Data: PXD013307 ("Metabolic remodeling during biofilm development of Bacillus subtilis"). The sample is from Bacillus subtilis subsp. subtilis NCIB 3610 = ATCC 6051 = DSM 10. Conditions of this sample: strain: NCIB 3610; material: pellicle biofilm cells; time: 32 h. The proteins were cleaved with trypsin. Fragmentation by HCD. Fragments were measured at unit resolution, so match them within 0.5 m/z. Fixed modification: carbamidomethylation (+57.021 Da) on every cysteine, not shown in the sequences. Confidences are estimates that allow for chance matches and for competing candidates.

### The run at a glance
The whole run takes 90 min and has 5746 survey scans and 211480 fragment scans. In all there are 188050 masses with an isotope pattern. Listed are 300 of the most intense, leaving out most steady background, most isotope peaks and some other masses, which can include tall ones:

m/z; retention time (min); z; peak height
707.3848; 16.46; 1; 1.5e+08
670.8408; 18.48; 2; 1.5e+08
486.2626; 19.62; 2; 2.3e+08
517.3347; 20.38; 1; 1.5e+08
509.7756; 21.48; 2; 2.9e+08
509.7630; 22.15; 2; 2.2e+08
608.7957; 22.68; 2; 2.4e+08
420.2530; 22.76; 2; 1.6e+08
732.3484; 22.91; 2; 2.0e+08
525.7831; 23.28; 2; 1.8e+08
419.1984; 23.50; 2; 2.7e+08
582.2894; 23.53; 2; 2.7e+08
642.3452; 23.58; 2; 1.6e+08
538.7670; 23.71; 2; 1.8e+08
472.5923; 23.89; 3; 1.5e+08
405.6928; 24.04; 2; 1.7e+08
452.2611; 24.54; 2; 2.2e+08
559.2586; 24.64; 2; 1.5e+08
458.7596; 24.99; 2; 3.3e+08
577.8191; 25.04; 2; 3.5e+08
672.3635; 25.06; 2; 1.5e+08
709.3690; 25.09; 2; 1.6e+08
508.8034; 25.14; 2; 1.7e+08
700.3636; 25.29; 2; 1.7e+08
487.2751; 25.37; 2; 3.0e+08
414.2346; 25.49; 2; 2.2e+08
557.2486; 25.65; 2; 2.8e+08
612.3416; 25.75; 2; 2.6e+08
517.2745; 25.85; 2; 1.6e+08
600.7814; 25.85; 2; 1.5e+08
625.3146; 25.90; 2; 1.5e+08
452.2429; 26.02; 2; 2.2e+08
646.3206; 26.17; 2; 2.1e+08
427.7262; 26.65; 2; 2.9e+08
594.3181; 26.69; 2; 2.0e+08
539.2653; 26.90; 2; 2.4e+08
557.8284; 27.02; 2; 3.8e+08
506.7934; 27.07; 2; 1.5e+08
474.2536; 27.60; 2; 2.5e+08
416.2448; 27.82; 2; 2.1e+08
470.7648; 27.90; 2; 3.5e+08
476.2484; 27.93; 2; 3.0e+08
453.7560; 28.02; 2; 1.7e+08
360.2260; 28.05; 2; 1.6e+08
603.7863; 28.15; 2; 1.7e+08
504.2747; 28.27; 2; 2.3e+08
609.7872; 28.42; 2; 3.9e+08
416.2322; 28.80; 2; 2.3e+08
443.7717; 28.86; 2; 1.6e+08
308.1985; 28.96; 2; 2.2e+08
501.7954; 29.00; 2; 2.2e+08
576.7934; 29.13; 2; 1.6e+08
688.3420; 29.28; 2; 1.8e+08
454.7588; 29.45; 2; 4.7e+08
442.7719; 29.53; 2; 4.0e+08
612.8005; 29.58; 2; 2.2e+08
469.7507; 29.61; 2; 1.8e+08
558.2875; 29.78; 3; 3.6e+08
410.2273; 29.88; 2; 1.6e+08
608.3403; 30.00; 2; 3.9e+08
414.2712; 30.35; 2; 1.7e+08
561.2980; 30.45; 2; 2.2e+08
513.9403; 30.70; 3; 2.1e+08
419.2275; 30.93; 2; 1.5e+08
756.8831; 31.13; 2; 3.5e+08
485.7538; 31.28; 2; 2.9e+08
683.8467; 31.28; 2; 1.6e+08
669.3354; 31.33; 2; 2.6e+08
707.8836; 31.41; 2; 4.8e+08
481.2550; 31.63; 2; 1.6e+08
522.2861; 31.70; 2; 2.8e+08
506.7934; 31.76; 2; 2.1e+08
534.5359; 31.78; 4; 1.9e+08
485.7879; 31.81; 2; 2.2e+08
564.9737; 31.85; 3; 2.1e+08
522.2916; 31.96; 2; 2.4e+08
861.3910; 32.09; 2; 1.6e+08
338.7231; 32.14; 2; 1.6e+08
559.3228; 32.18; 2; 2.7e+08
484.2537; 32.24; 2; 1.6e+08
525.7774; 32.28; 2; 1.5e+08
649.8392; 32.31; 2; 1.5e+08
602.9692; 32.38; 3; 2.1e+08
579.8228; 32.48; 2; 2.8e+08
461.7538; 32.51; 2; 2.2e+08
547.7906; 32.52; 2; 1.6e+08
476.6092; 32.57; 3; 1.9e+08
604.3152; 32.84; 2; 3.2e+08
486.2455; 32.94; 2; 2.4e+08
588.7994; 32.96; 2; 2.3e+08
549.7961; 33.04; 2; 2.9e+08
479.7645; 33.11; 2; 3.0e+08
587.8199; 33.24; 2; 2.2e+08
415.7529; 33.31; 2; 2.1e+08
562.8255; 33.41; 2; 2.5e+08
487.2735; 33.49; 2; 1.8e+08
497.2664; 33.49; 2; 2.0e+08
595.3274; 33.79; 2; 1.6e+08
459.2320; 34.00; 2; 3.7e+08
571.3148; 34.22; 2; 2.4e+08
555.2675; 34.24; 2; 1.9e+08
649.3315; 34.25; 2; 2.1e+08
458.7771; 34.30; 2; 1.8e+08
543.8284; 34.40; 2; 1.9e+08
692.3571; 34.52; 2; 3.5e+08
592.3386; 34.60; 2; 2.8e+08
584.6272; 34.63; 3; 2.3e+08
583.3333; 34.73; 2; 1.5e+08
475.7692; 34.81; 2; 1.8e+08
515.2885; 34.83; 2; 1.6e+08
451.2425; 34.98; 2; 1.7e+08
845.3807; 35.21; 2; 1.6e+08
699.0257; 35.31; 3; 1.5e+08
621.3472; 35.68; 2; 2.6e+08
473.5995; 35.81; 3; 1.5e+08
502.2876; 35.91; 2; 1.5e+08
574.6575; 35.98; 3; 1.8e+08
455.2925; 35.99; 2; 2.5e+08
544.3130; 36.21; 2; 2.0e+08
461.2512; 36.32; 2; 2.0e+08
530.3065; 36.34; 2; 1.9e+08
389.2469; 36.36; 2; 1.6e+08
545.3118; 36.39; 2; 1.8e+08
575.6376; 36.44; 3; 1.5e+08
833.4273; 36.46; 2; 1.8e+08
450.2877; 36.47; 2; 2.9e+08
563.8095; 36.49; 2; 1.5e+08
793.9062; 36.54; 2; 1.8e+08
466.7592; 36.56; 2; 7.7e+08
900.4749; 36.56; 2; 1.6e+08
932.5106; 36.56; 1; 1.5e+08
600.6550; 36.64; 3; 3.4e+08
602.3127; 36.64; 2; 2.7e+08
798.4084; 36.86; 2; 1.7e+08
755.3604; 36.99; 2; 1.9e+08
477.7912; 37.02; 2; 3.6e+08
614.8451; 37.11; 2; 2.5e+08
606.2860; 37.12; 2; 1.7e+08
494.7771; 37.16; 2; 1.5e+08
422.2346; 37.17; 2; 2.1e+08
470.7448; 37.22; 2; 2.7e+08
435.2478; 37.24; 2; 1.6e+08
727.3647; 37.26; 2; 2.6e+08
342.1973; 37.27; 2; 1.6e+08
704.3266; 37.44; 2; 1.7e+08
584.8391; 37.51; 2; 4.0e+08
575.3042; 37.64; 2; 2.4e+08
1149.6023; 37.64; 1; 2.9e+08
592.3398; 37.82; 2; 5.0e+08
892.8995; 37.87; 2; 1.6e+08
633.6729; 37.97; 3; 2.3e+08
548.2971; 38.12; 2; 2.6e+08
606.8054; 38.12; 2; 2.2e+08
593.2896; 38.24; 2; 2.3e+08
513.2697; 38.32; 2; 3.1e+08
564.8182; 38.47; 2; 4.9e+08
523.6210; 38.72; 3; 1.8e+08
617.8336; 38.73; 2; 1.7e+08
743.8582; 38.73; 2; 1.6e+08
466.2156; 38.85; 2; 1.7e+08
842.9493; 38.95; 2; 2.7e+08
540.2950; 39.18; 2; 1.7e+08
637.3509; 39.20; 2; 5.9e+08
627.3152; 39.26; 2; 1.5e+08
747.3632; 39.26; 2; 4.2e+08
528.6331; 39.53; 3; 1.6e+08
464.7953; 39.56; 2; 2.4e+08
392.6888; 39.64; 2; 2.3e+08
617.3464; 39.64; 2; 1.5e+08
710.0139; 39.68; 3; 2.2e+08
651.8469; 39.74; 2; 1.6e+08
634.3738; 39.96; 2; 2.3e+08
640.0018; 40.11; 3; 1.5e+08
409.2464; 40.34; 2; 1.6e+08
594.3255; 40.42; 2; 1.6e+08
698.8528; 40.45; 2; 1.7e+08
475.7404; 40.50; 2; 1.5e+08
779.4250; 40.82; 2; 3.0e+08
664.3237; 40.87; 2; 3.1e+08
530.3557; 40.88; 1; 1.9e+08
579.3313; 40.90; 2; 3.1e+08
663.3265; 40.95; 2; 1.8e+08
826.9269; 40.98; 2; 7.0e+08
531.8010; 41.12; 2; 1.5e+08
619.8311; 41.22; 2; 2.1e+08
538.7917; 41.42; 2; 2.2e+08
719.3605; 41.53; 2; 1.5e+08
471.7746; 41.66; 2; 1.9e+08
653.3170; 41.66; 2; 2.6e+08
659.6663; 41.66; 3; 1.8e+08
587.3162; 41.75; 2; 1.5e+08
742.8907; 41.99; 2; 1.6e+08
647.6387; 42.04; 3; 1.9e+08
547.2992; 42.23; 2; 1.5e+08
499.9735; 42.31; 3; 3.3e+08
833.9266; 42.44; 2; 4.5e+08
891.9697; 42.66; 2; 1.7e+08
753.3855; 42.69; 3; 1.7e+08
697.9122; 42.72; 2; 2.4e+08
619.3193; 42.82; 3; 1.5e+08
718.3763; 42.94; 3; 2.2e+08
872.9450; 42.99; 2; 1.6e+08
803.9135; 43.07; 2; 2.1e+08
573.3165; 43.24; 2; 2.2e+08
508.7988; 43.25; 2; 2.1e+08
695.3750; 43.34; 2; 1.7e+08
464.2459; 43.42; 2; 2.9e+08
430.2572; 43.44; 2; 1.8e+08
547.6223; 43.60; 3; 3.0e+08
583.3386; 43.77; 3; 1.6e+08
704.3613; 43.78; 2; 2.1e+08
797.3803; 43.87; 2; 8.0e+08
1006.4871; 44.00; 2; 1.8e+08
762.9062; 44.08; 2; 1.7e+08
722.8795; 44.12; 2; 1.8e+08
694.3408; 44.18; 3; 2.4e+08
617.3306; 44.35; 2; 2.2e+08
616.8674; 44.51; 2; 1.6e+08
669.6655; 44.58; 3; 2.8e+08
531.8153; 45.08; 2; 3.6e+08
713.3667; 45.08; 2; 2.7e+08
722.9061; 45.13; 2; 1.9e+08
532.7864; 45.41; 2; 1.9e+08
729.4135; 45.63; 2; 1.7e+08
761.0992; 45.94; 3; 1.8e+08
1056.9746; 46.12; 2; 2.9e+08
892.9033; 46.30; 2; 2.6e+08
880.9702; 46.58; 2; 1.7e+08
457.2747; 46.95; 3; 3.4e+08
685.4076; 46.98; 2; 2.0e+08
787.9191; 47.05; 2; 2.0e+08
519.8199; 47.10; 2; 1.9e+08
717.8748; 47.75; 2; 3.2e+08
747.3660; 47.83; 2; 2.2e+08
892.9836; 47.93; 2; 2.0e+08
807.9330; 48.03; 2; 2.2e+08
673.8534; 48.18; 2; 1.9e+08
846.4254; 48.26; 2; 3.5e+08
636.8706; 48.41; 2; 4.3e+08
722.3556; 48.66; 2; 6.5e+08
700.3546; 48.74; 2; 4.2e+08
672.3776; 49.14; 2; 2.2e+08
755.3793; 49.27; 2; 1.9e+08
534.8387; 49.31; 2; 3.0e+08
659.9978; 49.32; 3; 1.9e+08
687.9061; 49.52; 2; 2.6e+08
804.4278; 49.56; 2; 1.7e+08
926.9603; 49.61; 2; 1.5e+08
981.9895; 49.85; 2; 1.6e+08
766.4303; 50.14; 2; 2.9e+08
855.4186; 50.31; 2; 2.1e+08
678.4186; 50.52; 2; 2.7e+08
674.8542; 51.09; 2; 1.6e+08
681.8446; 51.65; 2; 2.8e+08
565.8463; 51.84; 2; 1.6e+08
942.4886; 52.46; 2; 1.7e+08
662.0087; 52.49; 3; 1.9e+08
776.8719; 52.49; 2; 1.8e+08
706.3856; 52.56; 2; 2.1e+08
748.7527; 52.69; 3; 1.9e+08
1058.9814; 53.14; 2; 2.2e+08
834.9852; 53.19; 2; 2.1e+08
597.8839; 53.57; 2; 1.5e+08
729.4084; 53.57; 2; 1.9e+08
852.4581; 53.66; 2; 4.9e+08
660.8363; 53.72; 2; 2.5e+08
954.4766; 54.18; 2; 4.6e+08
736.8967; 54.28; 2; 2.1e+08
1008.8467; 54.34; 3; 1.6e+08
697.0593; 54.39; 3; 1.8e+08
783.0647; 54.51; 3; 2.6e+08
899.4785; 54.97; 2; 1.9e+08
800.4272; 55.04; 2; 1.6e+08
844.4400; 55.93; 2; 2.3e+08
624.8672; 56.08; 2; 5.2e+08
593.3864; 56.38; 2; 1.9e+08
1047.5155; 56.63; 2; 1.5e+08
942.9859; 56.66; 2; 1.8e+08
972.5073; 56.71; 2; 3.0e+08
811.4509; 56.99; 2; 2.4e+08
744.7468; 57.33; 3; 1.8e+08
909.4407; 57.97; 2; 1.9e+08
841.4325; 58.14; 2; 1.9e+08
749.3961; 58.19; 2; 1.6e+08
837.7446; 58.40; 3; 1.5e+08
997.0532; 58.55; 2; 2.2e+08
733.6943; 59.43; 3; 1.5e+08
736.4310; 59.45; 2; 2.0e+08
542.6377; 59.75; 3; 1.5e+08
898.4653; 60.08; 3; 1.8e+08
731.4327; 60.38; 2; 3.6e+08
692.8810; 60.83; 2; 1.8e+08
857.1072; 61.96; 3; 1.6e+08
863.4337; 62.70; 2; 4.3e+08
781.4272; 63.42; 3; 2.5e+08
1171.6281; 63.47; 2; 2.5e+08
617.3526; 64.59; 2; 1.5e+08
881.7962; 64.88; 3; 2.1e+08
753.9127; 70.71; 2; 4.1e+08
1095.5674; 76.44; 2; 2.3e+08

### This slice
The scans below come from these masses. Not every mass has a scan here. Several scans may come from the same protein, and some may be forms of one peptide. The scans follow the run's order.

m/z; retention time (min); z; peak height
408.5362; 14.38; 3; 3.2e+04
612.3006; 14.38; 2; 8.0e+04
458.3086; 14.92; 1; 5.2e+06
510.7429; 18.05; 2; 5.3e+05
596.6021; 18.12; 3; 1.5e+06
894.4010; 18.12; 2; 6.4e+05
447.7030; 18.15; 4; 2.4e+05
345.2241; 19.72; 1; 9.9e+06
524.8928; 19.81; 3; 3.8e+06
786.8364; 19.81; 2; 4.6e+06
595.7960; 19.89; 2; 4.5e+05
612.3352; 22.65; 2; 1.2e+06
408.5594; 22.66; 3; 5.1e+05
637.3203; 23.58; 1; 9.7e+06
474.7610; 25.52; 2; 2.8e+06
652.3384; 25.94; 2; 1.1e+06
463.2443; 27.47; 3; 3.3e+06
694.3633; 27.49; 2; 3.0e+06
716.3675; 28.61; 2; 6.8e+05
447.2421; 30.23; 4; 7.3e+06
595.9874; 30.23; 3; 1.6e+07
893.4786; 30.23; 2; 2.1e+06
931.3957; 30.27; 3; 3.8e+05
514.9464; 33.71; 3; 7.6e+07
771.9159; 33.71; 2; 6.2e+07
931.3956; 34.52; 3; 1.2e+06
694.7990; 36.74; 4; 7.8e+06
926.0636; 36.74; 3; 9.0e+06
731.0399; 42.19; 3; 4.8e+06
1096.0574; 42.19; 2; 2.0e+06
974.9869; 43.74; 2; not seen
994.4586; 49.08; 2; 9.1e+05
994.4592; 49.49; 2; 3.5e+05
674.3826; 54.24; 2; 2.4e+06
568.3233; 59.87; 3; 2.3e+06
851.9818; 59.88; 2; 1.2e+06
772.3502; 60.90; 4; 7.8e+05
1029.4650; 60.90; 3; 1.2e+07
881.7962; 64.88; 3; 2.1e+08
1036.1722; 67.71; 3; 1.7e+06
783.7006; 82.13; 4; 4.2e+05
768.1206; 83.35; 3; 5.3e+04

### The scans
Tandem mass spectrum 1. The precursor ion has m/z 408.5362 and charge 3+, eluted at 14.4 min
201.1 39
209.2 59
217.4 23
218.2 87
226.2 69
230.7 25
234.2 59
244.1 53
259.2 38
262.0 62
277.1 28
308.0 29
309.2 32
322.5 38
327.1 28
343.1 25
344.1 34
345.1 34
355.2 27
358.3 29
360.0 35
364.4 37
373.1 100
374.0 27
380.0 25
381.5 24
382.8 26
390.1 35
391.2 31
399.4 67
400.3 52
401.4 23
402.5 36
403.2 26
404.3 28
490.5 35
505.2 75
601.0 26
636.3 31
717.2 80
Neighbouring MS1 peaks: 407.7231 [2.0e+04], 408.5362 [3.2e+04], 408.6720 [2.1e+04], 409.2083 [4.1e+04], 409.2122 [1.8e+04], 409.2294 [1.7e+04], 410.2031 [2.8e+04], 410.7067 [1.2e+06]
Interpretation: DKTDKMTADAK 99%
Peak annotations:
218.2  y2
404.3  y4
505.2  y5
636.3  y6
382.8  y7^2+
244.1  b2
230.7  b4^2+
327.1  b3-H2O
360.0  b6^2+ or b10^3+

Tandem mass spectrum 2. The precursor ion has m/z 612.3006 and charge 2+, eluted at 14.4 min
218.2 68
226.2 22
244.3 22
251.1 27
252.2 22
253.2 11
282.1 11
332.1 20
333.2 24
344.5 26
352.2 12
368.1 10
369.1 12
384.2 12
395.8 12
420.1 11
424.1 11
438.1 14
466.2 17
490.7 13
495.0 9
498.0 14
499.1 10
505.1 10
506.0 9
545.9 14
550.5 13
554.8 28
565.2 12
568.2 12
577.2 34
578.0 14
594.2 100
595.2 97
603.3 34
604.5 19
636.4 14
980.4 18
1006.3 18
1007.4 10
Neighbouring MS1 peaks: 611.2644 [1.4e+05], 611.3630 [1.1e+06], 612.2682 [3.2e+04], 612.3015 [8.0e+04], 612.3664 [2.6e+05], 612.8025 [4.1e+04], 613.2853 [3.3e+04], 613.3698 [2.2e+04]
The same neutral mass as scan 1, at another charge and at about the same time. The peaks in common include scan 1's b2, y2, y5 and y6.
Interpretation: DKTDKMTADAK 99%
Peak annotations:
218.2  y2
333.2  y3
505.1  y5
636.4  y6
980.4  y9
490.7  y9^2+
554.8  y10^2+
244.3  b2
1006.3  b9
226.2  b2-H2O
603.3  p-H2O^2+
1007.4  b9 isotope

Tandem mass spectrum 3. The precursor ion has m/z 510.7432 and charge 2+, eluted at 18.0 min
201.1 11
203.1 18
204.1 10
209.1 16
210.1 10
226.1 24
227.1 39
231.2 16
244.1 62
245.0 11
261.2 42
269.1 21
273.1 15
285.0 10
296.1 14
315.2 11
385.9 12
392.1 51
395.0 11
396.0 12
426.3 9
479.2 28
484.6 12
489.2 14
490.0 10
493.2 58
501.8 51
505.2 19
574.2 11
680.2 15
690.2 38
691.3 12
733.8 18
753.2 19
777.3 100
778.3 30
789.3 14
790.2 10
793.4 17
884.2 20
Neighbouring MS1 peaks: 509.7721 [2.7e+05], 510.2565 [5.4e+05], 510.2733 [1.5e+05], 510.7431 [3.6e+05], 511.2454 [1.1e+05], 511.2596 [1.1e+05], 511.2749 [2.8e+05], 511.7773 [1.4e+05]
Interpretation: DQSGQIMNK 99%
Peak annotations:
261.2  y2
392.1  y3
505.2  y4
690.2  y6
777.3  y7
244.1  b2
226.1  b2-H2O
501.8  p-H2O^2+
691.3  y6 isotope
778.3  y7 isotope

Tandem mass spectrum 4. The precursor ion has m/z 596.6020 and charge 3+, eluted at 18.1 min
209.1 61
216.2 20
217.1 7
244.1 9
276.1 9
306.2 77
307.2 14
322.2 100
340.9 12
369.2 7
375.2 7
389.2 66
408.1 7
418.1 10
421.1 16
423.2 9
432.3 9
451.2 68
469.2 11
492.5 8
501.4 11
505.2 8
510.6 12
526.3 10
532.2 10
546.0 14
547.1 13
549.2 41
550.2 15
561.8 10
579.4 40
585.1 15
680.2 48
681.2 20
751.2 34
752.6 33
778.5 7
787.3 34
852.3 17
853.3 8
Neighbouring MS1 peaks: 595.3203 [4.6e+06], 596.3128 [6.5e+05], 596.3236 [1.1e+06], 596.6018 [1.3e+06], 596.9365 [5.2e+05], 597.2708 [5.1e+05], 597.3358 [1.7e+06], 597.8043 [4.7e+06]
Interpretation: SKSDKTDSSTAMQDMR 99%
Peak annotations:
306.2  y2
421.1  y3
549.2  y4
680.2  y5
751.2  y6
852.3  y7
787.3  y14^2+
216.2  b2
418.1  b4
469.2  b9^2+
532.2  y4-NH3
550.2  y4 isotope
681.2  y5 isotope
853.3  y7 isotope

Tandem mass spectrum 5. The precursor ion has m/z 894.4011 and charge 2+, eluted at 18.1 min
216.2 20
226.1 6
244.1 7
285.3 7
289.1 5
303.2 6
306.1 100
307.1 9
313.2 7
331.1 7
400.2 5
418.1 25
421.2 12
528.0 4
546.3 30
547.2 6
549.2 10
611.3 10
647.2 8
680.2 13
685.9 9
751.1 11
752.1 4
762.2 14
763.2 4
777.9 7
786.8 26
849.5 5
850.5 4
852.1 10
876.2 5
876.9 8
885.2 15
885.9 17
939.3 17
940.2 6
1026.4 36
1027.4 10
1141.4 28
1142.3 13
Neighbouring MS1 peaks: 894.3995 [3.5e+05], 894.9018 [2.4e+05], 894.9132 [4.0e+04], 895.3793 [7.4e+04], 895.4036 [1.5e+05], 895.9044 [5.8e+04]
The same neutral mass as scan 4, at another charge and at about the same time. Recurring here: that scan's b4, y2, y3, y4, y5, y6, y7 and y14^2+.
Interpretation: SKSDKTDSSTAMQDMR 99%
Peak annotations:
306.1  y2
421.2  y3
549.2  y4
680.2  y5
751.1  y6
852.1  y7
939.3  y8
1026.4  y9
1141.4  y10
685.9  y12^2+
786.8  y14^2+
216.2  b2
303.2  b3
418.1  b4
546.3  b5
647.2  b6
762.2  b7
849.5  b8
289.1  y2-NH3
777.9  y14-H2O^2+
285.3  b3-H2O
400.2  b4-H2O
885.2  p-H2O^2+
547.2  b5 isotope
752.1  y6 isotope
763.2  b7 isotope
940.2  y8 isotope
1027.4  y9 isotope
1142.3  y10 isotope

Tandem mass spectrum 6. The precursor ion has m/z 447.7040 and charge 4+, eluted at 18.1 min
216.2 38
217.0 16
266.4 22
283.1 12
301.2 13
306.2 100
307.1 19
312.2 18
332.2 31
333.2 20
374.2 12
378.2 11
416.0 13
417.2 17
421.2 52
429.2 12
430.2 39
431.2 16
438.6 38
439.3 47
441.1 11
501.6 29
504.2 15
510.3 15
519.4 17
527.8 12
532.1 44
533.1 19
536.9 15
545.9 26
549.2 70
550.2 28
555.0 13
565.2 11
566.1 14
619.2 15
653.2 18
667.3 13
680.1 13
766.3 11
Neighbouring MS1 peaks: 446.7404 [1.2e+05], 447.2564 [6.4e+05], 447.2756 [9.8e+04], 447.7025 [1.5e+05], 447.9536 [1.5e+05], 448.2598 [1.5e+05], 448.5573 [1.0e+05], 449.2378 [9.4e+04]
The same neutral mass as scan 5, at another charge and at about the same time. The peaks in common include that scan's b2, y2, y3, y4 and y5.
Interpretation: SKSDKTDSSTAMQDMR 90%
Peak annotations:
306.2  y2
421.2  y3
549.2  y4
680.1  y5
216.2  b2
519.4  b10^2+
555.0  b11^2+
550.2  y4 isotope

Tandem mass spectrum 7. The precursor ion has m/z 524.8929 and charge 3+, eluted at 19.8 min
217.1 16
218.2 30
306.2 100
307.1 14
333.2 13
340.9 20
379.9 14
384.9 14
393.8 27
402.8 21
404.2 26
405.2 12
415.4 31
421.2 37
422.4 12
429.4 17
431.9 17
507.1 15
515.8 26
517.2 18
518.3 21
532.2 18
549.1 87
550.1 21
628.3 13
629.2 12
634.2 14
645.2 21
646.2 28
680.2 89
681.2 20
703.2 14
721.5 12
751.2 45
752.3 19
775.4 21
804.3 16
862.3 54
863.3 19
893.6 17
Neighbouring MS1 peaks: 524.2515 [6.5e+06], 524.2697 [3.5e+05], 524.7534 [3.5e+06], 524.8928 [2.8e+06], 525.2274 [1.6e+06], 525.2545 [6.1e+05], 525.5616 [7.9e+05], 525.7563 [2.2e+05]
Against scan 4, the neutral mass is about 215.13 Da lighter. The peaks in common include scan 4's y2, y3, y4, y5 and y6.
Interpretation: SDKTDSSTAMQDMR 99%
Peak annotations:
306.2  y2
421.2  y3
549.1  y4
680.2  y5
340.9  y5^2+
751.2  y6
532.2  y4-NH3
703.2  b7-H2O
804.3  b8-H2O
402.8  b8-H2O^2+
404.2  y3-NH3 or a4
634.2  b6 or b12^2+
550.1  y4 isotope
681.2  y5 isotope
752.3  y6 isotope

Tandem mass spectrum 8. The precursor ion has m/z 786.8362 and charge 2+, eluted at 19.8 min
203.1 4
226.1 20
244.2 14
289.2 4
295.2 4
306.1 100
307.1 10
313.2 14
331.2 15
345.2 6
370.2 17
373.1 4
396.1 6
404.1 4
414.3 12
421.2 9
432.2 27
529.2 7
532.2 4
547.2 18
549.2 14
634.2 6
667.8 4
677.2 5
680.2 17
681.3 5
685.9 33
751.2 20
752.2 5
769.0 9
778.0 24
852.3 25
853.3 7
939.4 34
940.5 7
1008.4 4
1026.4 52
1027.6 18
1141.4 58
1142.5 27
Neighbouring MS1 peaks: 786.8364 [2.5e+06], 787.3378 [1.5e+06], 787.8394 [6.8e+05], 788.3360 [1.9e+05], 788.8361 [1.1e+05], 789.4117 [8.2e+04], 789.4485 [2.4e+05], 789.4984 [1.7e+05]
Same neutral mass as scan 7, in a different charge state and at about the same time. Recurring here: scan 7's y2, y3, y4, y5 and y6.
Interpretation: SDKTDSSTAMQDMR 99%
Peak annotations:
306.1  y2
421.2  y3
549.2  y4
680.2  y5
751.2  y6
852.3  y7
939.4  y8
1026.4  y9
1141.4  y10
685.9  y12^2+
203.1  b2
331.2  b3
432.2  b4
547.2  b5
634.2  b6
289.2  y2-NH3
532.2  y4-NH3
1008.4  y9-H2O
313.2  b3-H2O
414.3  b4-H2O
529.2  b5-H2O
778.0  p-H2O^2+
681.3  y5 isotope
752.2  y6 isotope
853.3  y7 isotope
940.5  y8 isotope
1027.6  y9 isotope
1142.5  y10 isotope

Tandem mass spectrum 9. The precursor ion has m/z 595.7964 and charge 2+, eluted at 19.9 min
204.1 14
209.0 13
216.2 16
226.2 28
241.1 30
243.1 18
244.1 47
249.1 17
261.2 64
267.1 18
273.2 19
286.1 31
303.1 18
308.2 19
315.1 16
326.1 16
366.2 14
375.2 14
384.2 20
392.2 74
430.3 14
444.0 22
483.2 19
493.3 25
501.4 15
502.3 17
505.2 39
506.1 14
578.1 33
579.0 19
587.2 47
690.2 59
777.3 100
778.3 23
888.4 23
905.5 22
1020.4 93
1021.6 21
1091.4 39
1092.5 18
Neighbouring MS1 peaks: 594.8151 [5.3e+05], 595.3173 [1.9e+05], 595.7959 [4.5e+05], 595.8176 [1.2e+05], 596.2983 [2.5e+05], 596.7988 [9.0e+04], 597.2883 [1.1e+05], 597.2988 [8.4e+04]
Relative to scan 3, this peptide measures about 170.11 Da heavier. Recurring here: that scan's y2, y3, y4, y6 and y7.
Interpretation: VADQSGQIMNK 99%
Peak annotations:
261.2  y2
392.2  y3
505.2  y4
690.2  y6
777.3  y7
905.5  y8
1020.4  y9
1091.4  y10
286.1  b3
243.1  y2-H2O
375.2  y3-NH3
888.4  y8-NH3
483.2  b5-H2O
587.2  p-H2O^2+
506.1  y4 isotope
778.3  y7 isotope
1021.6  y9 isotope
1092.5  y10 isotope

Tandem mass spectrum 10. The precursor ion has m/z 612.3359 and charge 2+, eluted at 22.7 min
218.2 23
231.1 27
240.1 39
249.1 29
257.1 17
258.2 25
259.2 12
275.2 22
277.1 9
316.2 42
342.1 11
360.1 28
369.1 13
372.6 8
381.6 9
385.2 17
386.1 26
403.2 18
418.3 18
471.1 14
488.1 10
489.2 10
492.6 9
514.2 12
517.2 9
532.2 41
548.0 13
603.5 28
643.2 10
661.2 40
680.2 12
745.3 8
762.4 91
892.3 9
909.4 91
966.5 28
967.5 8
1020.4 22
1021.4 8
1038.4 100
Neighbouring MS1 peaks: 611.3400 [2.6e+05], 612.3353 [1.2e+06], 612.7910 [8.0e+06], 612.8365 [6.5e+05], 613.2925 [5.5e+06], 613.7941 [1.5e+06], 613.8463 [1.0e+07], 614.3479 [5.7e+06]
Interpretation: EKGTQYVSIAK 99%
Peak annotations:
218.2  y2
418.3  y4
517.2  y5
909.4  y8
966.5  y9
548.0  y10^2+
258.2  b2
240.1  b2-H2O
603.5  p-H2O^2+
967.5  y9 isotope

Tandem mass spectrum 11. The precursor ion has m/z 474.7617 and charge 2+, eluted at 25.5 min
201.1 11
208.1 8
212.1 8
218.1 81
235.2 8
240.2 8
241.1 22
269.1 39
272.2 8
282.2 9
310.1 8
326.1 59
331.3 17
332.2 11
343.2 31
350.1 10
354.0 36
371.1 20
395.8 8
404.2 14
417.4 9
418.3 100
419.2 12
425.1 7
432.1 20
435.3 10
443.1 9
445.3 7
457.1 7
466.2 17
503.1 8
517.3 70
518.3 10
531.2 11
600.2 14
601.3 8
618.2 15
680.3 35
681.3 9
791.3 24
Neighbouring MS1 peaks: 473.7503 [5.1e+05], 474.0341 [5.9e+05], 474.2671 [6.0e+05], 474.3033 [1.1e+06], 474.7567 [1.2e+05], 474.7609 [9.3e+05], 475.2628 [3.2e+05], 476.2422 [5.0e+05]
Relative to scan 10, this peptide measures about 275.15 Da lighter. The peaks in common include scan 10's y2, y4 and y5.
Interpretation: GT[Dehydrated]QYVSIAK 85% or something else 15%
Peak annotations:
218.1  y2
331.3  y3
418.3  y4
517.3  y5
680.3  y6
269.1  b3
432.1  b4
531.2  b5
618.2  b6
201.1  y2-NH3
600.2  b6-H2O
241.1  a3
404.2  a4
419.2  y4 isotope
518.3  y5 isotope
681.3  y6 isotope

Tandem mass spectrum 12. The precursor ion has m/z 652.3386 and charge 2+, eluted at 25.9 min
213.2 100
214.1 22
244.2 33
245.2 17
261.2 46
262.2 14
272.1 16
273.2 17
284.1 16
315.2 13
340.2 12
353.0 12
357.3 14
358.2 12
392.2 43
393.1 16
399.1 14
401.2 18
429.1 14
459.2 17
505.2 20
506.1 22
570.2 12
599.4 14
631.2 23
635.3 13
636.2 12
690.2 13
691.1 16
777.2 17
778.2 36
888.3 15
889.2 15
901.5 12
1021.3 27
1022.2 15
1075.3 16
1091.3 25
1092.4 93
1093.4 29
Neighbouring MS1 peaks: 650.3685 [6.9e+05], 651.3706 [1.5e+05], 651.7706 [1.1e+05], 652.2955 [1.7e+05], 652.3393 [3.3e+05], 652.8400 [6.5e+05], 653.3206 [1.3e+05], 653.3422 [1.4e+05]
Compared with scan 9, the neutral mass is about 113.08 Da heavier. Recurring here: that scan's y2, y3, y4, y6, y7 and y10. Moved by the same mass: that scan's b3 to 399.1 (b4 here).
Interpretation: LVADQSGQIMNK 99%
Peak annotations:
261.2  y2
392.2  y3
505.2  y4
690.2  y6
777.2  y7
1091.3  y10
213.2  b2
284.1  b3
399.1  b4
888.3  y8-NH3
393.1  y3 isotope

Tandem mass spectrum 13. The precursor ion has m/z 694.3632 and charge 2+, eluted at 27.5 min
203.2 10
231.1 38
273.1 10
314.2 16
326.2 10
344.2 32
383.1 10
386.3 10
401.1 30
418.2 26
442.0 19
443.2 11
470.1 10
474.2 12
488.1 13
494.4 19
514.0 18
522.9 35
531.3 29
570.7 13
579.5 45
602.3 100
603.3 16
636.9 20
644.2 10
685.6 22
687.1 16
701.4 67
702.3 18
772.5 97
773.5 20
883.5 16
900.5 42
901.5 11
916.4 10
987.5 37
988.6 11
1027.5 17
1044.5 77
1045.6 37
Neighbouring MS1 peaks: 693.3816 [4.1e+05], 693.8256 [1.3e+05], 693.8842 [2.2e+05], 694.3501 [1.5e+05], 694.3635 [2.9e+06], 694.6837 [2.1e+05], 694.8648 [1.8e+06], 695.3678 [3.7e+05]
Interpretation: DDLGSQAVALRDK 99%
Peak annotations:
418.2  y3
531.3  y4
602.3  y5
701.4  y6
772.5  y7
900.5  y8
987.5  y9
494.4  y9^2+
1044.5  y10
522.9  y10^2+
579.5  y11^2+
636.9  y12^2+
231.1  b2
344.2  b3
401.1  b4
488.1  b5
687.1  b7
883.5  y8-NH3
1027.5  y10-NH3
326.2  b3-H2O
383.1  b4-H2O
470.1  b5-H2O
685.6  p-H2O^2+
603.3  y5 isotope
702.3  y6 isotope
773.5  y7 isotope
901.5  y8 isotope
988.6  y9 isotope
1045.6  y10 isotope

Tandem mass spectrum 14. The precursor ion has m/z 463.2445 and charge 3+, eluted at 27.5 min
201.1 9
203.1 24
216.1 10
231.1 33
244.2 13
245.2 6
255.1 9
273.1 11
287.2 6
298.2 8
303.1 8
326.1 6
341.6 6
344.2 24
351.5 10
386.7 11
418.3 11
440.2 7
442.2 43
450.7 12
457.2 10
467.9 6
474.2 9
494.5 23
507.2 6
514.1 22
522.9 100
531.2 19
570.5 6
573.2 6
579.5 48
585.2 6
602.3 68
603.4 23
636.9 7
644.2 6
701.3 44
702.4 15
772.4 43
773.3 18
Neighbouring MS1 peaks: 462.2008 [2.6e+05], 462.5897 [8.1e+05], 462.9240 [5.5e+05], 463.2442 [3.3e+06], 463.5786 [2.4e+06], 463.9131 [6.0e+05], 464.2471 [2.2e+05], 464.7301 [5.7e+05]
The same neutral mass as scan 13, in a different charge state and at about the same time. Shared peaks include scan 13's y4, y5, y6, y7, y9^2+, y10^2+, y11^2+ and y12^2+.
Interpretation: DDLGSQAVALRDK 99%
Peak annotations:
531.2  y4
602.3  y5
701.3  y6
351.5  y6^2+
772.4  y7
450.7  y8^2+
494.5  y9^2+
522.9  y10^2+
579.5  y11^2+
636.9  y12^2+
231.1  b2
585.2  y5-NH3
326.1  b3-H2O
344.2  b3 or b7^2+
386.7  y7^2+ or y11^3+
457.2  p-H2O^3+
603.4  y5 isotope
702.4  y6 isotope
773.3  y7 isotope

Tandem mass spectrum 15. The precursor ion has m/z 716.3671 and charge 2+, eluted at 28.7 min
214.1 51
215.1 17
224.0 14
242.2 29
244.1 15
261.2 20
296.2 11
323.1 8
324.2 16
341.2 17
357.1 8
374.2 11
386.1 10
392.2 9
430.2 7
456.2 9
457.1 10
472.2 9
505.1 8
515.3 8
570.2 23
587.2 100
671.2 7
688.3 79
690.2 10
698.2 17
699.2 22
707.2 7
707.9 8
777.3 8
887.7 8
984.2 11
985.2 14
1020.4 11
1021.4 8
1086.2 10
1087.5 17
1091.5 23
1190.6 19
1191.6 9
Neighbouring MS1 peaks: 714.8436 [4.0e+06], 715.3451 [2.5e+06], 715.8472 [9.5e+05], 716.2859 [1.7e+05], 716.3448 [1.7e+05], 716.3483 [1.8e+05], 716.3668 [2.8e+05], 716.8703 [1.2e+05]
Relative to scan 12, this peptide measures about 128.06 Da heavier. Shared peaks include scan 12's y2, y3, y4, y7 and y10. Moved by the same mass: scan 12's b2 to 341.2 (b3 here).
Interpretation: QLVADQSGQIMNK 99%
Peak annotations:
261.2  y2
392.2  y3
505.1  y4
777.3  y7
1020.4  y9
1091.5  y10
1190.6  y11
242.2  b2
341.2  b3
244.1  y2-NH3
374.2  y3-H2O
224.0  b2-H2O
323.1  b3-H2O
324.2  b3-NH3
214.1  a2
707.2  p-H2O^2+
1021.4  y9 isotope
1191.6  y11 isotope

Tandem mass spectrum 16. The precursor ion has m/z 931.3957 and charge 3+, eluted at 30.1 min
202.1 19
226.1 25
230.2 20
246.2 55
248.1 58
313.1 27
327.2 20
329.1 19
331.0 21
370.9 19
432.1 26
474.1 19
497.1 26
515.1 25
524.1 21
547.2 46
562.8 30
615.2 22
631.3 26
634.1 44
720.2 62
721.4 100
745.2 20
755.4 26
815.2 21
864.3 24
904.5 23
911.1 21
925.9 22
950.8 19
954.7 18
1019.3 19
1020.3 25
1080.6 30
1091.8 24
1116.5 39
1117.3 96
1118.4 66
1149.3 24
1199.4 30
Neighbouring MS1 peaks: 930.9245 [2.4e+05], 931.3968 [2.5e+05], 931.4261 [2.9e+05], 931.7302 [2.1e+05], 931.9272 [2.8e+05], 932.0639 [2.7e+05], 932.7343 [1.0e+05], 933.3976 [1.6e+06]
Against scan 8, this peptide measures about 1219.51 Da heavier. Recurring here: that scan's b3, b4 and b5.
Interpretation: SDKTDSSTAM[Oxidation]QDMREEAMQAADETK 65% or SDKTDSSTAMQDMREEAM[Oxidation]QAADETK 15% or SDKTDSSTAMQDM[Oxidation]REEAMQAADETK 10%
Peak annotations under the best match:
248.1  y2
755.4  y13^2+
864.3  y23^3+
331.0  b3
432.1  b4
547.2  b5
721.4  b7
230.2  y2-H2O
474.1  y4-H2O
745.2  y7-NH3
313.1  b3-H2O
1199.4  b22-H2O^2+
634.1  y6 or b6
720.2  y19^3+ or b19^3+
950.8  y16^2+ or b17^2+

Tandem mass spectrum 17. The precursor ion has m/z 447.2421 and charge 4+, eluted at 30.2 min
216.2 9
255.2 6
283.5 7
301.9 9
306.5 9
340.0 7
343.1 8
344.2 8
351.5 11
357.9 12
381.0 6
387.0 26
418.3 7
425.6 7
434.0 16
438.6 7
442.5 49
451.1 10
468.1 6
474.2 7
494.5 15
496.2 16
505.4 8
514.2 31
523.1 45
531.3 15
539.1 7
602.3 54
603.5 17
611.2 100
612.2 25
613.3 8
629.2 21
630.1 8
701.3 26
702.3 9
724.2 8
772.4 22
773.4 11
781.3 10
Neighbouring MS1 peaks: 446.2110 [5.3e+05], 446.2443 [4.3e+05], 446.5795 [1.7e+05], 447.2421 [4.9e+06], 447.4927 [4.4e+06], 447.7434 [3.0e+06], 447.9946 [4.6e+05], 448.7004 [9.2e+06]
Relative to scan 13, the neutral mass is about 398.23 Da heavier. Shared peaks include scan 13's y3, y4, y5, y6, y7, y9^2+ and y10^2+. Shifted by that mass: that scan's b2 to 629.2 (b5 here).
Interpretation: ELRDDLGSQAVALRDK 99%
Peak annotations:
418.3  y3
531.3  y4
602.3  y5
701.3  y6
772.4  y7
451.1  y8^2+
494.5  y9^2+
523.1  y10^2+
514.2  b4
629.2  b5
496.2  b4-H2O
611.2  b5-H2O
724.2  b6-H2O
781.3  b7-H2O
603.5  y5 isotope
612.2  b5-H2O isotope
630.1  b5 isotope
702.3  y6 isotope
773.4  y7 isotope

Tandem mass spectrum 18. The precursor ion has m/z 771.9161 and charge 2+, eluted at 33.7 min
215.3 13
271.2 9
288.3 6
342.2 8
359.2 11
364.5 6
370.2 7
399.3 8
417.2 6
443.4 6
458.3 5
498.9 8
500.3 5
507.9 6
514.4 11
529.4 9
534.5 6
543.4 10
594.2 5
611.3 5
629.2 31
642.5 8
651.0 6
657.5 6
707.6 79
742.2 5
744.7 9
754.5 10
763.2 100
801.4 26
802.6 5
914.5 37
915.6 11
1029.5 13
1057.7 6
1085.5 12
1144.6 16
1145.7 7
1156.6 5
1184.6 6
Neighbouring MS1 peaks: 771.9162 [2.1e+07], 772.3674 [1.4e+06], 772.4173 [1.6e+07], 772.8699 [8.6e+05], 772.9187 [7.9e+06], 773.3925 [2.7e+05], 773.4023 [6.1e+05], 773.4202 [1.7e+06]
Compared with scan 17, this peptide measures about 243.12 Da lighter. Shared peaks include that scan's b4 and b5. Shifted by that mass: that scan's y4 to 288.3 (y2 here), y5 to 359.2 (y3 here), y6 to 458.3 (y4 here), y7 to 529.4 (y5 here).
Interpretation: ELRDDLGSQAVALR 99%
Peak annotations:
288.3  y2
359.2  y3
458.3  y4
529.4  y5
657.5  y6
801.4  y8
914.5  y9
1029.5  y10
1144.6  y11
651.0  y12^2+
707.6  y13^2+
399.3  b3
514.4  b4
629.2  b5
507.9  b9^2+
1085.5  b10
543.4  b10^2+
1184.6  b11
271.2  y2-NH3
342.2  y3-NH3
611.3  b5-H2O
1156.6  a11
763.2  p-H2O^2+
802.6  y8 isotope
915.6  y9 isotope
1145.7  y11 isotope

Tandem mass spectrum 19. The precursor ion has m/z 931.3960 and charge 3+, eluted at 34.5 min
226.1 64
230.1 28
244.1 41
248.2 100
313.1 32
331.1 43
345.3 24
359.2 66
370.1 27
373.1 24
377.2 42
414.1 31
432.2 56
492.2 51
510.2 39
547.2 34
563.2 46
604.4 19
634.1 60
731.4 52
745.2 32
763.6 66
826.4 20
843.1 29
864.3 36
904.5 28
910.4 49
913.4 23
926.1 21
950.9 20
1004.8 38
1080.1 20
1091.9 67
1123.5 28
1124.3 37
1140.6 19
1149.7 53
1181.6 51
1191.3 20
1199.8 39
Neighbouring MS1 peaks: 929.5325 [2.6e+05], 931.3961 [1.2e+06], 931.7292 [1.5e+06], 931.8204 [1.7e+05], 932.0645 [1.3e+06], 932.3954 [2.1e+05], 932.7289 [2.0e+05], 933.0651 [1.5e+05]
Relative to scan 8, this peptide measures about 1219.51 Da heavier. Shared peaks include scan 8's b3, b4 and b5.
Interpretation: SDKTDSSTAMQDMREEAM[Oxidation]QAADETK 60% or SDKTDSSTAMQDM[Oxidation]REEAMQAADETK 20% or SDKTDSSTAM[Oxidation]QDMREEAMQAADETK 10%
Peak annotations under the best match:
248.2  y2
377.2  y3
492.2  y4
563.2  y5
763.6  y13^2+
1123.5  y20^2+
864.3  y23^3+
331.1  b3
432.2  b4
547.2  b5
230.1  y2-H2O
313.1  b3-H2O
1080.1  y19^2+ or b19^2+

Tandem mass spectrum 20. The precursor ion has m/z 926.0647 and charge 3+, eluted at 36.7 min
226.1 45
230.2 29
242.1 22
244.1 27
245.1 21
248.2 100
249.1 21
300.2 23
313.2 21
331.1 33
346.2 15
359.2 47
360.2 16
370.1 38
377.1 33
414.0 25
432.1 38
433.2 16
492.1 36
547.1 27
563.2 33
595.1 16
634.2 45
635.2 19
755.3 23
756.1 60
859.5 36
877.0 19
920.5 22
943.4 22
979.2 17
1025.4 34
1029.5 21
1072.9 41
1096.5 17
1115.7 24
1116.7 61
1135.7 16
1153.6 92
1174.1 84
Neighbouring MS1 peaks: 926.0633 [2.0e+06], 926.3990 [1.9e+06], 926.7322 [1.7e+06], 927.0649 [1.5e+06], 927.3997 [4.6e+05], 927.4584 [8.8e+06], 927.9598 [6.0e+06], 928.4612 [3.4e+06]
Relative to scan 8, this peptide measures about 1203.51 Da heavier. Recurring here: scan 8's b3, b4 and b5.
Interpretation: SDKTDSSTAMQDMREEAMQAADETK 90%
Peak annotations:
248.2  y2
377.1  y3
492.1  y4
563.2  y5
755.3  y13^2+
877.0  y15^2+
1115.7  y20^2+
331.1  b3
432.1  b4
547.1  b5
313.2  b3-H2O
414.0  b4-H2O

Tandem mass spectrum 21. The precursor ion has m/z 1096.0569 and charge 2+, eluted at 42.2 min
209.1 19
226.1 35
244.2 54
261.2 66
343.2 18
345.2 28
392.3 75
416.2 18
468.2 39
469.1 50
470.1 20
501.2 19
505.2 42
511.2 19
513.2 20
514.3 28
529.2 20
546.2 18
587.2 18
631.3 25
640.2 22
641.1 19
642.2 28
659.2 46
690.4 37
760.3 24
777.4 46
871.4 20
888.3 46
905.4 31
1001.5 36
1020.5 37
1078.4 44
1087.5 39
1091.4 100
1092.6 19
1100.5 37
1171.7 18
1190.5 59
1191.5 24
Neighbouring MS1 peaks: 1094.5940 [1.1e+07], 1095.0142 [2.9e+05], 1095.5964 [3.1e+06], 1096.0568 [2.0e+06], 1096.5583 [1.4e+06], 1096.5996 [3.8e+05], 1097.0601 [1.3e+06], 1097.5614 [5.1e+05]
Against scan 15, this peptide measures about 759.38 Da heavier. Recurring here: scan 15's y2, y3, y4, y7, y9, y10 and y11. Shifted by that mass: that scan's b2 to 1001.5 (b9 here), b3 to 1100.5 (b10 here).
Interpretation: DKTSNITQLVADQSGQIMNK 99%
Peak annotations:
261.2  y2
392.3  y3
505.2  y4
690.4  y6
777.4  y7
905.4  y8
1020.5  y9
1091.4  y10
1190.5  y11
244.2  b2
345.2  b3
546.2  b5
659.2  b6
760.3  b7
888.3  b8
1001.5  b9
1100.5  b10
1171.7  b11
226.1  b2-H2O
529.2  b5-NH3
642.2  b6-NH3
871.4  b8-NH3
631.3  a6
1092.6  y10 isotope
1191.5  y11 isotope

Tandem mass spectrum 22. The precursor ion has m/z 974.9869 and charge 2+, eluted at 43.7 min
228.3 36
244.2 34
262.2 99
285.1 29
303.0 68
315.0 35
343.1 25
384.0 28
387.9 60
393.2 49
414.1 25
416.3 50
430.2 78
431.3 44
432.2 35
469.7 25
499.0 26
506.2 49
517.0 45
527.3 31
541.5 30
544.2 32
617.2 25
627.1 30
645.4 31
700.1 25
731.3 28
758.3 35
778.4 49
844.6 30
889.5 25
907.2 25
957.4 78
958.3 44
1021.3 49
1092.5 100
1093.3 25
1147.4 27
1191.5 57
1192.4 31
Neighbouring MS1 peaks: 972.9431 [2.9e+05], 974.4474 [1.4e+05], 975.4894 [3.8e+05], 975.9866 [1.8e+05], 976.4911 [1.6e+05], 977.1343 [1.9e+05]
Interpretation: TSNITQLVADQSGQIMN[Deamidated]K 98%
Peak annotations:
262.2  y2
393.2  y3
506.2  y4
778.4  y7
1021.3  y9
1092.5  y10
1191.5  y11
303.0  b3
416.3  b4
645.4  b6
758.3  b7
244.2  y2-H2O
889.5  y8-NH3
285.1  b3-H2O
499.0  b5-H2O
617.2  a6 or y5-NH3
1093.3  y10 isotope
1192.4  y11 isotope

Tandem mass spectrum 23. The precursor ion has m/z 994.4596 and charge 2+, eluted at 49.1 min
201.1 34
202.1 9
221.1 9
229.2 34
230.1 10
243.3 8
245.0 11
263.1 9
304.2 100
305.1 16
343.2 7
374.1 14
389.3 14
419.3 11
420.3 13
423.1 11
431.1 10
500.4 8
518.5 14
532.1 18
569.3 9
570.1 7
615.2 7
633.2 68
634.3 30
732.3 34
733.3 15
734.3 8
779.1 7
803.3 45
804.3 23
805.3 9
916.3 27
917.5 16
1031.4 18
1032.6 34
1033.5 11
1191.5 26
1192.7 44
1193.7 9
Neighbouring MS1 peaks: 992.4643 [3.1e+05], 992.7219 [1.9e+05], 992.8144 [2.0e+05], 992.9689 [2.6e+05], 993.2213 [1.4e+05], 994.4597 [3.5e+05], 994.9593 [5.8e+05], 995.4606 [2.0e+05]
Interpretation: EVYGSNFCDIAVTLDER 99%
Peak annotations:
304.2  y2
419.3  y3
532.1  y4
633.2  y5
732.3  y6
803.3  y7
916.3  y8
1031.4  y9
1191.5  y10
229.2  b2
615.2  y5-H2O
374.1  b3-H2O
431.1  b4-H2O
779.1  b7-H2O
201.1  a2
634.3  y5 isotope
733.3  y6 isotope
804.3  y7 isotope
917.5  y8 isotope

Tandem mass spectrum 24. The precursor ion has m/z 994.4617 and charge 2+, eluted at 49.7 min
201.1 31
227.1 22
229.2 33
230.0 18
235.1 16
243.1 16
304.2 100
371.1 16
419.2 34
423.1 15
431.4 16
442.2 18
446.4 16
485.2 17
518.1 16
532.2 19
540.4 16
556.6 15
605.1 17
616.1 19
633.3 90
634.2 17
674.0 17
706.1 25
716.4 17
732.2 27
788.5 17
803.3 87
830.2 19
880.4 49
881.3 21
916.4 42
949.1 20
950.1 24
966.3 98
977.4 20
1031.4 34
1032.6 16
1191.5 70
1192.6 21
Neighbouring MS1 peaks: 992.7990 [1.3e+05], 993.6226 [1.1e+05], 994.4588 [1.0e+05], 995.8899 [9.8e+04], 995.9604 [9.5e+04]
Same precursor as scan 23. The peaks in common include scan 23's y3, y4, y5, y6, y7, y8, y9 and y10.
Interpretation: EVYGSNFCDIAVTLDER 99%
Peak annotations:
304.2  y2
419.2  y3
532.2  y4
633.3  y5
732.2  y6
803.3  y7
916.4  y8
1031.4  y9
1191.5  y10
880.4  y15^2+
229.2  b2
616.1  y5-NH3
518.1  b5-H2O
201.1  a2
634.2  y5 isotope
1192.6  y10 isotope

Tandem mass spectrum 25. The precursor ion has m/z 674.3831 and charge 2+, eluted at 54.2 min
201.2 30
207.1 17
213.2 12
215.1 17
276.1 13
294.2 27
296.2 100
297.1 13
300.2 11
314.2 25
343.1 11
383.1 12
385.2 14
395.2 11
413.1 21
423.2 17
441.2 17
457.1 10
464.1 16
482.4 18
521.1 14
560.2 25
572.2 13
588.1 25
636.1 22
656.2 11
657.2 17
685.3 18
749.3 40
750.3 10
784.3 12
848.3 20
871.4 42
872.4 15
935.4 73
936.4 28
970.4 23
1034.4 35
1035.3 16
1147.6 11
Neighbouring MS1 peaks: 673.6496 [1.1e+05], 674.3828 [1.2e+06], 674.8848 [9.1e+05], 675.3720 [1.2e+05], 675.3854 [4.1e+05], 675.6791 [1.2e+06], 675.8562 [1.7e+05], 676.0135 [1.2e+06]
Interpretation: VTIVSVIDNLM[Oxidation]K 99%
Peak annotations:
294.2  y2
521.1  y4
636.1  y5
749.3  y6
848.3  y7
935.4  y8
1034.4  y9
1147.6  y10
201.2  b2
314.2  b3
413.1  b4
276.1  y2-H2O
296.2  b3-H2O
395.2  b4-H2O
482.4  b5-H2O
385.2  a4
750.3  y6 isotope
936.4  y8 isotope
1035.3  y9 isotope

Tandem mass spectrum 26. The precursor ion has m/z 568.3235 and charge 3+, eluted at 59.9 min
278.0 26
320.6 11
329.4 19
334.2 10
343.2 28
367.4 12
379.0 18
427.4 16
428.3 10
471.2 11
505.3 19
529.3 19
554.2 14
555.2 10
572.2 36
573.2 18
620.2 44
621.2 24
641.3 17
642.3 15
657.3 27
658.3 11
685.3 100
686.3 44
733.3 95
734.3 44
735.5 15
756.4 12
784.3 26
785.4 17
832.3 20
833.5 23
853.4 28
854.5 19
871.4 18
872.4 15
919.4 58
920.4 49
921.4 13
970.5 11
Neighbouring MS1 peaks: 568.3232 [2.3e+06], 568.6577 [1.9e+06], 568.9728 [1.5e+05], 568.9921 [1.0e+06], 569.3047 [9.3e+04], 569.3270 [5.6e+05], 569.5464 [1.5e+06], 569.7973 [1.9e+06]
Interpretation: TNRVTIVSVIDNLMK 99%
Peak annotations:
278.0  y2
505.3  y4
620.2  y5
733.3  y6
832.3  y7
919.4  y8
471.2  b4
572.2  b5
685.3  b6
343.2  b6^2+
784.3  b7
871.4  b8
970.5  b9
554.2  b5-H2O
853.4  b8-H2O
427.4  b8-H2O^2+
573.2  b5 isotope
686.3  b6 isotope
734.3  y6 isotope
785.4  b7 isotope
854.5  b8-H2O isotope

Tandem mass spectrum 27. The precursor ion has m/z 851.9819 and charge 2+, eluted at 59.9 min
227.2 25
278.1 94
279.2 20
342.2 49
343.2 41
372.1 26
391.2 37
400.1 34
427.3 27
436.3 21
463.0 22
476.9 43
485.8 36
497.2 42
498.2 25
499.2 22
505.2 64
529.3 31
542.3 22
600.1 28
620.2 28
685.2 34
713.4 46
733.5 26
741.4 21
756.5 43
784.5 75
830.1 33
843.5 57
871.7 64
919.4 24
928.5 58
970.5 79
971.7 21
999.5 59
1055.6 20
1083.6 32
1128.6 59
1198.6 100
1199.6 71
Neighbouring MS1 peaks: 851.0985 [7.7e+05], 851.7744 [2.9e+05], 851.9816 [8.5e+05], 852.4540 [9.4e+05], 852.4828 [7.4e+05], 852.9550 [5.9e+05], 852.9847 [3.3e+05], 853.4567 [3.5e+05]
The same neutral mass as scan 26, in a different charge state and at about the same time. The peaks in common include that scan's b6, b7, b9, y2, y4, y5, y6 and y8.
Interpretation: TNRVTIVSVIDNLMK 99%
Peak annotations:
278.1  y2
391.2  y3
505.2  y4
620.2  y5
733.5  y6
919.4  y8
372.1  b3
685.2  b6
784.5  b7
436.3  b8^2+
970.5  b9
485.8  b9^2+
1083.6  b10
542.3  b10^2+
1198.6  b11
600.1  b11^2+
713.4  b13^2+
427.3  b8-H2O^2+
1055.6  a10
1199.6  b11 isotope

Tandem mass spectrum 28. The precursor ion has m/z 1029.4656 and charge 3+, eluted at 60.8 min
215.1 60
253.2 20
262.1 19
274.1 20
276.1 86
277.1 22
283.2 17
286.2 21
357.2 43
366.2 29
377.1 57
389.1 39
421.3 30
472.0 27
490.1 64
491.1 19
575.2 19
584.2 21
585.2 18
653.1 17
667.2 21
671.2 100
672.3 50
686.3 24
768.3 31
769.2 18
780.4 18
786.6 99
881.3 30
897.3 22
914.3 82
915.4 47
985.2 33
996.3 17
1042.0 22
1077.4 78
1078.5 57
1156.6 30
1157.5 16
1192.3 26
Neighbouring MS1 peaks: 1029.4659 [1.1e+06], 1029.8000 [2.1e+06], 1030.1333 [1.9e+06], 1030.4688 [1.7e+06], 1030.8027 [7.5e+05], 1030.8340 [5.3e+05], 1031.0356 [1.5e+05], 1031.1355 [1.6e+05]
Interpretation: LTCDLTADDLHDLYSEFYQDSYFVR 99%
Peak annotations:
274.1  y2
421.3  y3
584.2  y4
671.2  y5
786.6  y6
914.3  y7
1077.4  y8
985.2  y15^2+
1156.6  y18^2+
1192.3  y19^2+
215.1  b2
490.1  b4
897.3  y7-NH3
472.0  b4-H2O
996.3  b17-H2O^2+
575.2  a5
686.3  b6-H2O or b12^2+
491.1  b4 isotope
672.3  y5 isotope
915.4  y7 isotope
1078.5  y8 isotope

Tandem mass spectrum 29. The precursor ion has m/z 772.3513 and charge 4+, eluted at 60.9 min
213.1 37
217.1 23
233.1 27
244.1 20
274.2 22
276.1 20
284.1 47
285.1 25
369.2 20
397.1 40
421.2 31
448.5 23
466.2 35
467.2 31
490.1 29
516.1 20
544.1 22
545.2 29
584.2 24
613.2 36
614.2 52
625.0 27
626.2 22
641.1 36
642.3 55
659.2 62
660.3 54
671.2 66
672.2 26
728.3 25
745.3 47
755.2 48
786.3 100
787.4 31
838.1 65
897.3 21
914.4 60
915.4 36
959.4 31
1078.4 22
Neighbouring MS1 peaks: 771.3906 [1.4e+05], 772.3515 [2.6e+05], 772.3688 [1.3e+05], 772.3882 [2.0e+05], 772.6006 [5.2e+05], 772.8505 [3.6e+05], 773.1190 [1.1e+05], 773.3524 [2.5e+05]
Same neutral mass as scan 28, at another charge and at about the same time. Recurring here: scan 28's b4, y2, y3, y4, y5, y6 and y7.
Interpretation: LTCDLTADDLHDLYSEFYQDSYFVR 90%
Peak annotations:
274.2  y2
421.2  y3
584.2  y4
671.2  y5
786.3  y6
914.4  y7
490.1  b4
897.3  y7-NH3
1078.4  b18-H2O^2+ or b18-NH3^2+
672.2  y5 isotope
787.4  y6 isotope
915.4  y7 isotope

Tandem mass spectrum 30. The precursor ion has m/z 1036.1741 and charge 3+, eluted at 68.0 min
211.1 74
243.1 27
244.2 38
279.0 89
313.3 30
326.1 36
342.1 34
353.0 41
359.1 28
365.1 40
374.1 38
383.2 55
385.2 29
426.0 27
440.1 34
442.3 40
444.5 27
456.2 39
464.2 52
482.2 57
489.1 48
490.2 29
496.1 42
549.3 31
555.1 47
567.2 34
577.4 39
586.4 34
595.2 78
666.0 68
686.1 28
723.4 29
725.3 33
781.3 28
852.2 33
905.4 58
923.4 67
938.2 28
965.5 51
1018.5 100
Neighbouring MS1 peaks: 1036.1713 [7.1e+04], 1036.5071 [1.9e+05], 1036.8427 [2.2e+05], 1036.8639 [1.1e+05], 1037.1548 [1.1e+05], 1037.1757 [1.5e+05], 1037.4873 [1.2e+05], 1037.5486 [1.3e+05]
Interpretation: GAAGQAVQNFNLMNGWNEETGLTITPIYP 60% or something else 40%
Peak annotations:
279.0  y2
489.1  y4
385.2  b5
456.2  b6
555.1  b7
374.1  y3-H2O

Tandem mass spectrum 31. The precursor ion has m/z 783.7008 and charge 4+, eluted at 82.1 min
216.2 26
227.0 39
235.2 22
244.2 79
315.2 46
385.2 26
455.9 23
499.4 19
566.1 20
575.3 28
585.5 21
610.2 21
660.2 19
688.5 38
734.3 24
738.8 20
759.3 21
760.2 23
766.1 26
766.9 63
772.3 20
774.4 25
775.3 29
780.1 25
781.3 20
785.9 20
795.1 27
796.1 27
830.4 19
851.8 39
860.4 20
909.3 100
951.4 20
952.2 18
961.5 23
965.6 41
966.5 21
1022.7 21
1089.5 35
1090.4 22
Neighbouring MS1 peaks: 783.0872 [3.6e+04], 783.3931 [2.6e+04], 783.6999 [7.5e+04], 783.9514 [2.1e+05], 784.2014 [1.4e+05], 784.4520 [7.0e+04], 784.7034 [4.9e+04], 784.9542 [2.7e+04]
Interpretation: SKDGINSKDFLIGTLIGGIIGATTALFLAPK 99%
Peak annotations:
244.2  y2
315.2  y3
575.3  y5
688.5  y6
759.3  y7
860.4  y8
961.5  y9
1089.5  y11
772.3  y16^2+
216.2  b2
830.4  b8
660.2  b12^2+
738.8  b14^2+
851.8  b16^2+
909.3  b18^2+
965.6  b19^2+
1090.4  y11 isotope

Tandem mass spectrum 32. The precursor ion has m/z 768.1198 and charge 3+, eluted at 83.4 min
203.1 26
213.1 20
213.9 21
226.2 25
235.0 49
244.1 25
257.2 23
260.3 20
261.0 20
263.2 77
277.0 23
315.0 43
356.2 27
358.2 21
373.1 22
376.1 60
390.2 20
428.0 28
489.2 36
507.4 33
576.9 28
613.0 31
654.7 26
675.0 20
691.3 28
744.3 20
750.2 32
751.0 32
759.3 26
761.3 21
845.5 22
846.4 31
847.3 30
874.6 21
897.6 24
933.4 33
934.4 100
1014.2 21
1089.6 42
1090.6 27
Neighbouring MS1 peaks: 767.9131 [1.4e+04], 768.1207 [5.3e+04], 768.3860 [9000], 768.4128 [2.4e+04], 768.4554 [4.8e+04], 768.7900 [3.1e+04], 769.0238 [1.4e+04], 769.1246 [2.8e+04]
Compared with scan 31, this peptide measures about 829.44 Da lighter. The peaks in common include scan 31's y2, y3, y7 and y11.
Interpretation: DFLIGTLIGGIIGATTALFLAPK 90%
Peak annotations:
244.1  y2
315.0  y3
428.0  y4
759.3  y7
1089.6  y11
263.2  b2
376.1  b3
489.2  b4
226.2  y2-H2O
358.2  b3-H2O
235.0  a2
845.5  a8
1090.6  y11 isotope

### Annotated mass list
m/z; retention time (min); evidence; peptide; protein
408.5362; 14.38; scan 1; DKTDKMTADAK; ytxH
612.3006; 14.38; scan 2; DKTDKMTADAK; ytxH
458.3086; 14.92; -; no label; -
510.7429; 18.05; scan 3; DQSGQIMNK; ytxH
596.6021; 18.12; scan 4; SKSDKTDSSTAMQDMR; ytxH
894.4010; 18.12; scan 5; SKSDKTDSSTAMQDMR; ytxH
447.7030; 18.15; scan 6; SKSDKTDSSTAMQDMR; ytxH
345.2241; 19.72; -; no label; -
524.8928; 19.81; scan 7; SDKTDSSTAMQDMR; ytxH
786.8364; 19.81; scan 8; SDKTDSSTAMQDMR; ytxH
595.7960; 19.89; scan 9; VADQSGQIMNK; ytxH
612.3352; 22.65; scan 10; EKGTQYVSIAK; ytxH
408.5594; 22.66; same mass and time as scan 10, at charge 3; EKGTQYVSIAK; ytxH
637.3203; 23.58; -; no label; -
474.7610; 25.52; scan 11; GT[Dehydrated]QYVSIAK; ytxH
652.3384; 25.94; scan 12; LVADQSGQIMNK; ytxH
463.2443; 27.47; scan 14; DDLGSQAVALRDK; ytxH
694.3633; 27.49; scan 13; DDLGSQAVALRDK; ytxH
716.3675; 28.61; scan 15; QLVADQSGQIMNK; ytxH
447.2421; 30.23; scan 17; ELRDDLGSQAVALRDK; ytxH
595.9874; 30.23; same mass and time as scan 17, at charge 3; ELRDDLGSQAVALRDK; ytxH
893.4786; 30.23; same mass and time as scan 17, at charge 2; ELRDDLGSQAVALRDK; ytxH
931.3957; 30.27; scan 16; SDKTDSSTAM[Oxidation]QDMREEAMQAADETK (site uncertain); ytxH
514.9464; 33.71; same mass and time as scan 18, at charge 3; ELRDDLGSQAVALR; ytxH
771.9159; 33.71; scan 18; ELRDDLGSQAVALR; ytxH
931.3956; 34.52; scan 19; SDKTDSSTAMQDMREEAM[Oxidation]QAADETK (site uncertain); ytxH
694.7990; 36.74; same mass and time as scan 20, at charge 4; SDKTDSSTAMQDMREEAMQAADETK; ytxH
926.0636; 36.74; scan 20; SDKTDSSTAMQDMREEAMQAADETK; ytxH
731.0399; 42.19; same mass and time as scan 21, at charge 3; DKTSNITQLVADQSGQIMNK; ytxH
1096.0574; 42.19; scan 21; DKTSNITQLVADQSGQIMNK; ytxH
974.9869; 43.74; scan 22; TSNITQLVADQSGQIMN[Deamidated]K; ytxH
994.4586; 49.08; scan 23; EVYGSNFCDIAVTLDER; argC
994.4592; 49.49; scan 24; EVYGSNFCDIAVTLDER; argC
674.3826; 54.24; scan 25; VTIVSVIDNLM[Oxidation]K; argC
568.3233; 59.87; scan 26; TNRVTIVSVIDNLMK; argC
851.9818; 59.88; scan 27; TNRVTIVSVIDNLMK; argC
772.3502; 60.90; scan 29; LTCDLTADDLHDLYSEFYQDSYFVR; argC
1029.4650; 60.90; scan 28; LTCDLTADDLHDLYSEFYQDSYFVR; argC
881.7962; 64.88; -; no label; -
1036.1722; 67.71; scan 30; GAAGQAVQNFNLMNGWNEETGLTITPIYP (uncertain); argC, if the peptide is right
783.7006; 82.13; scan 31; SKDGINSKDFLIGTLIGGIIGATTALFLAPK; ytxH
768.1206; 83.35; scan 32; DFLIGTLIGGIIGATTALFLAPK; ytxH

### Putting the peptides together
- Scans 1, 2, 3, 4, 5, 6, 7, 8, 9, 10, 11, 12, 13, 14, 15, 16, 17, 18, 19, 20, 21, 22, 31 and 32: 17 peptides of Uncharacterized protein YtxH (ytxH, P40780). These scans cover residues 2-32, 36-91 and 99-125 of its 151 residues.
- Scans 23, 24, 25, 26, 27, 28 and 29: 4 peptides of N-acetyl-gamma-glutamyl-phosphate reductase (argC, P23715). These scans cover residues 249-273 and 285-316 of its 345 residues. Scan 30 may belong here too.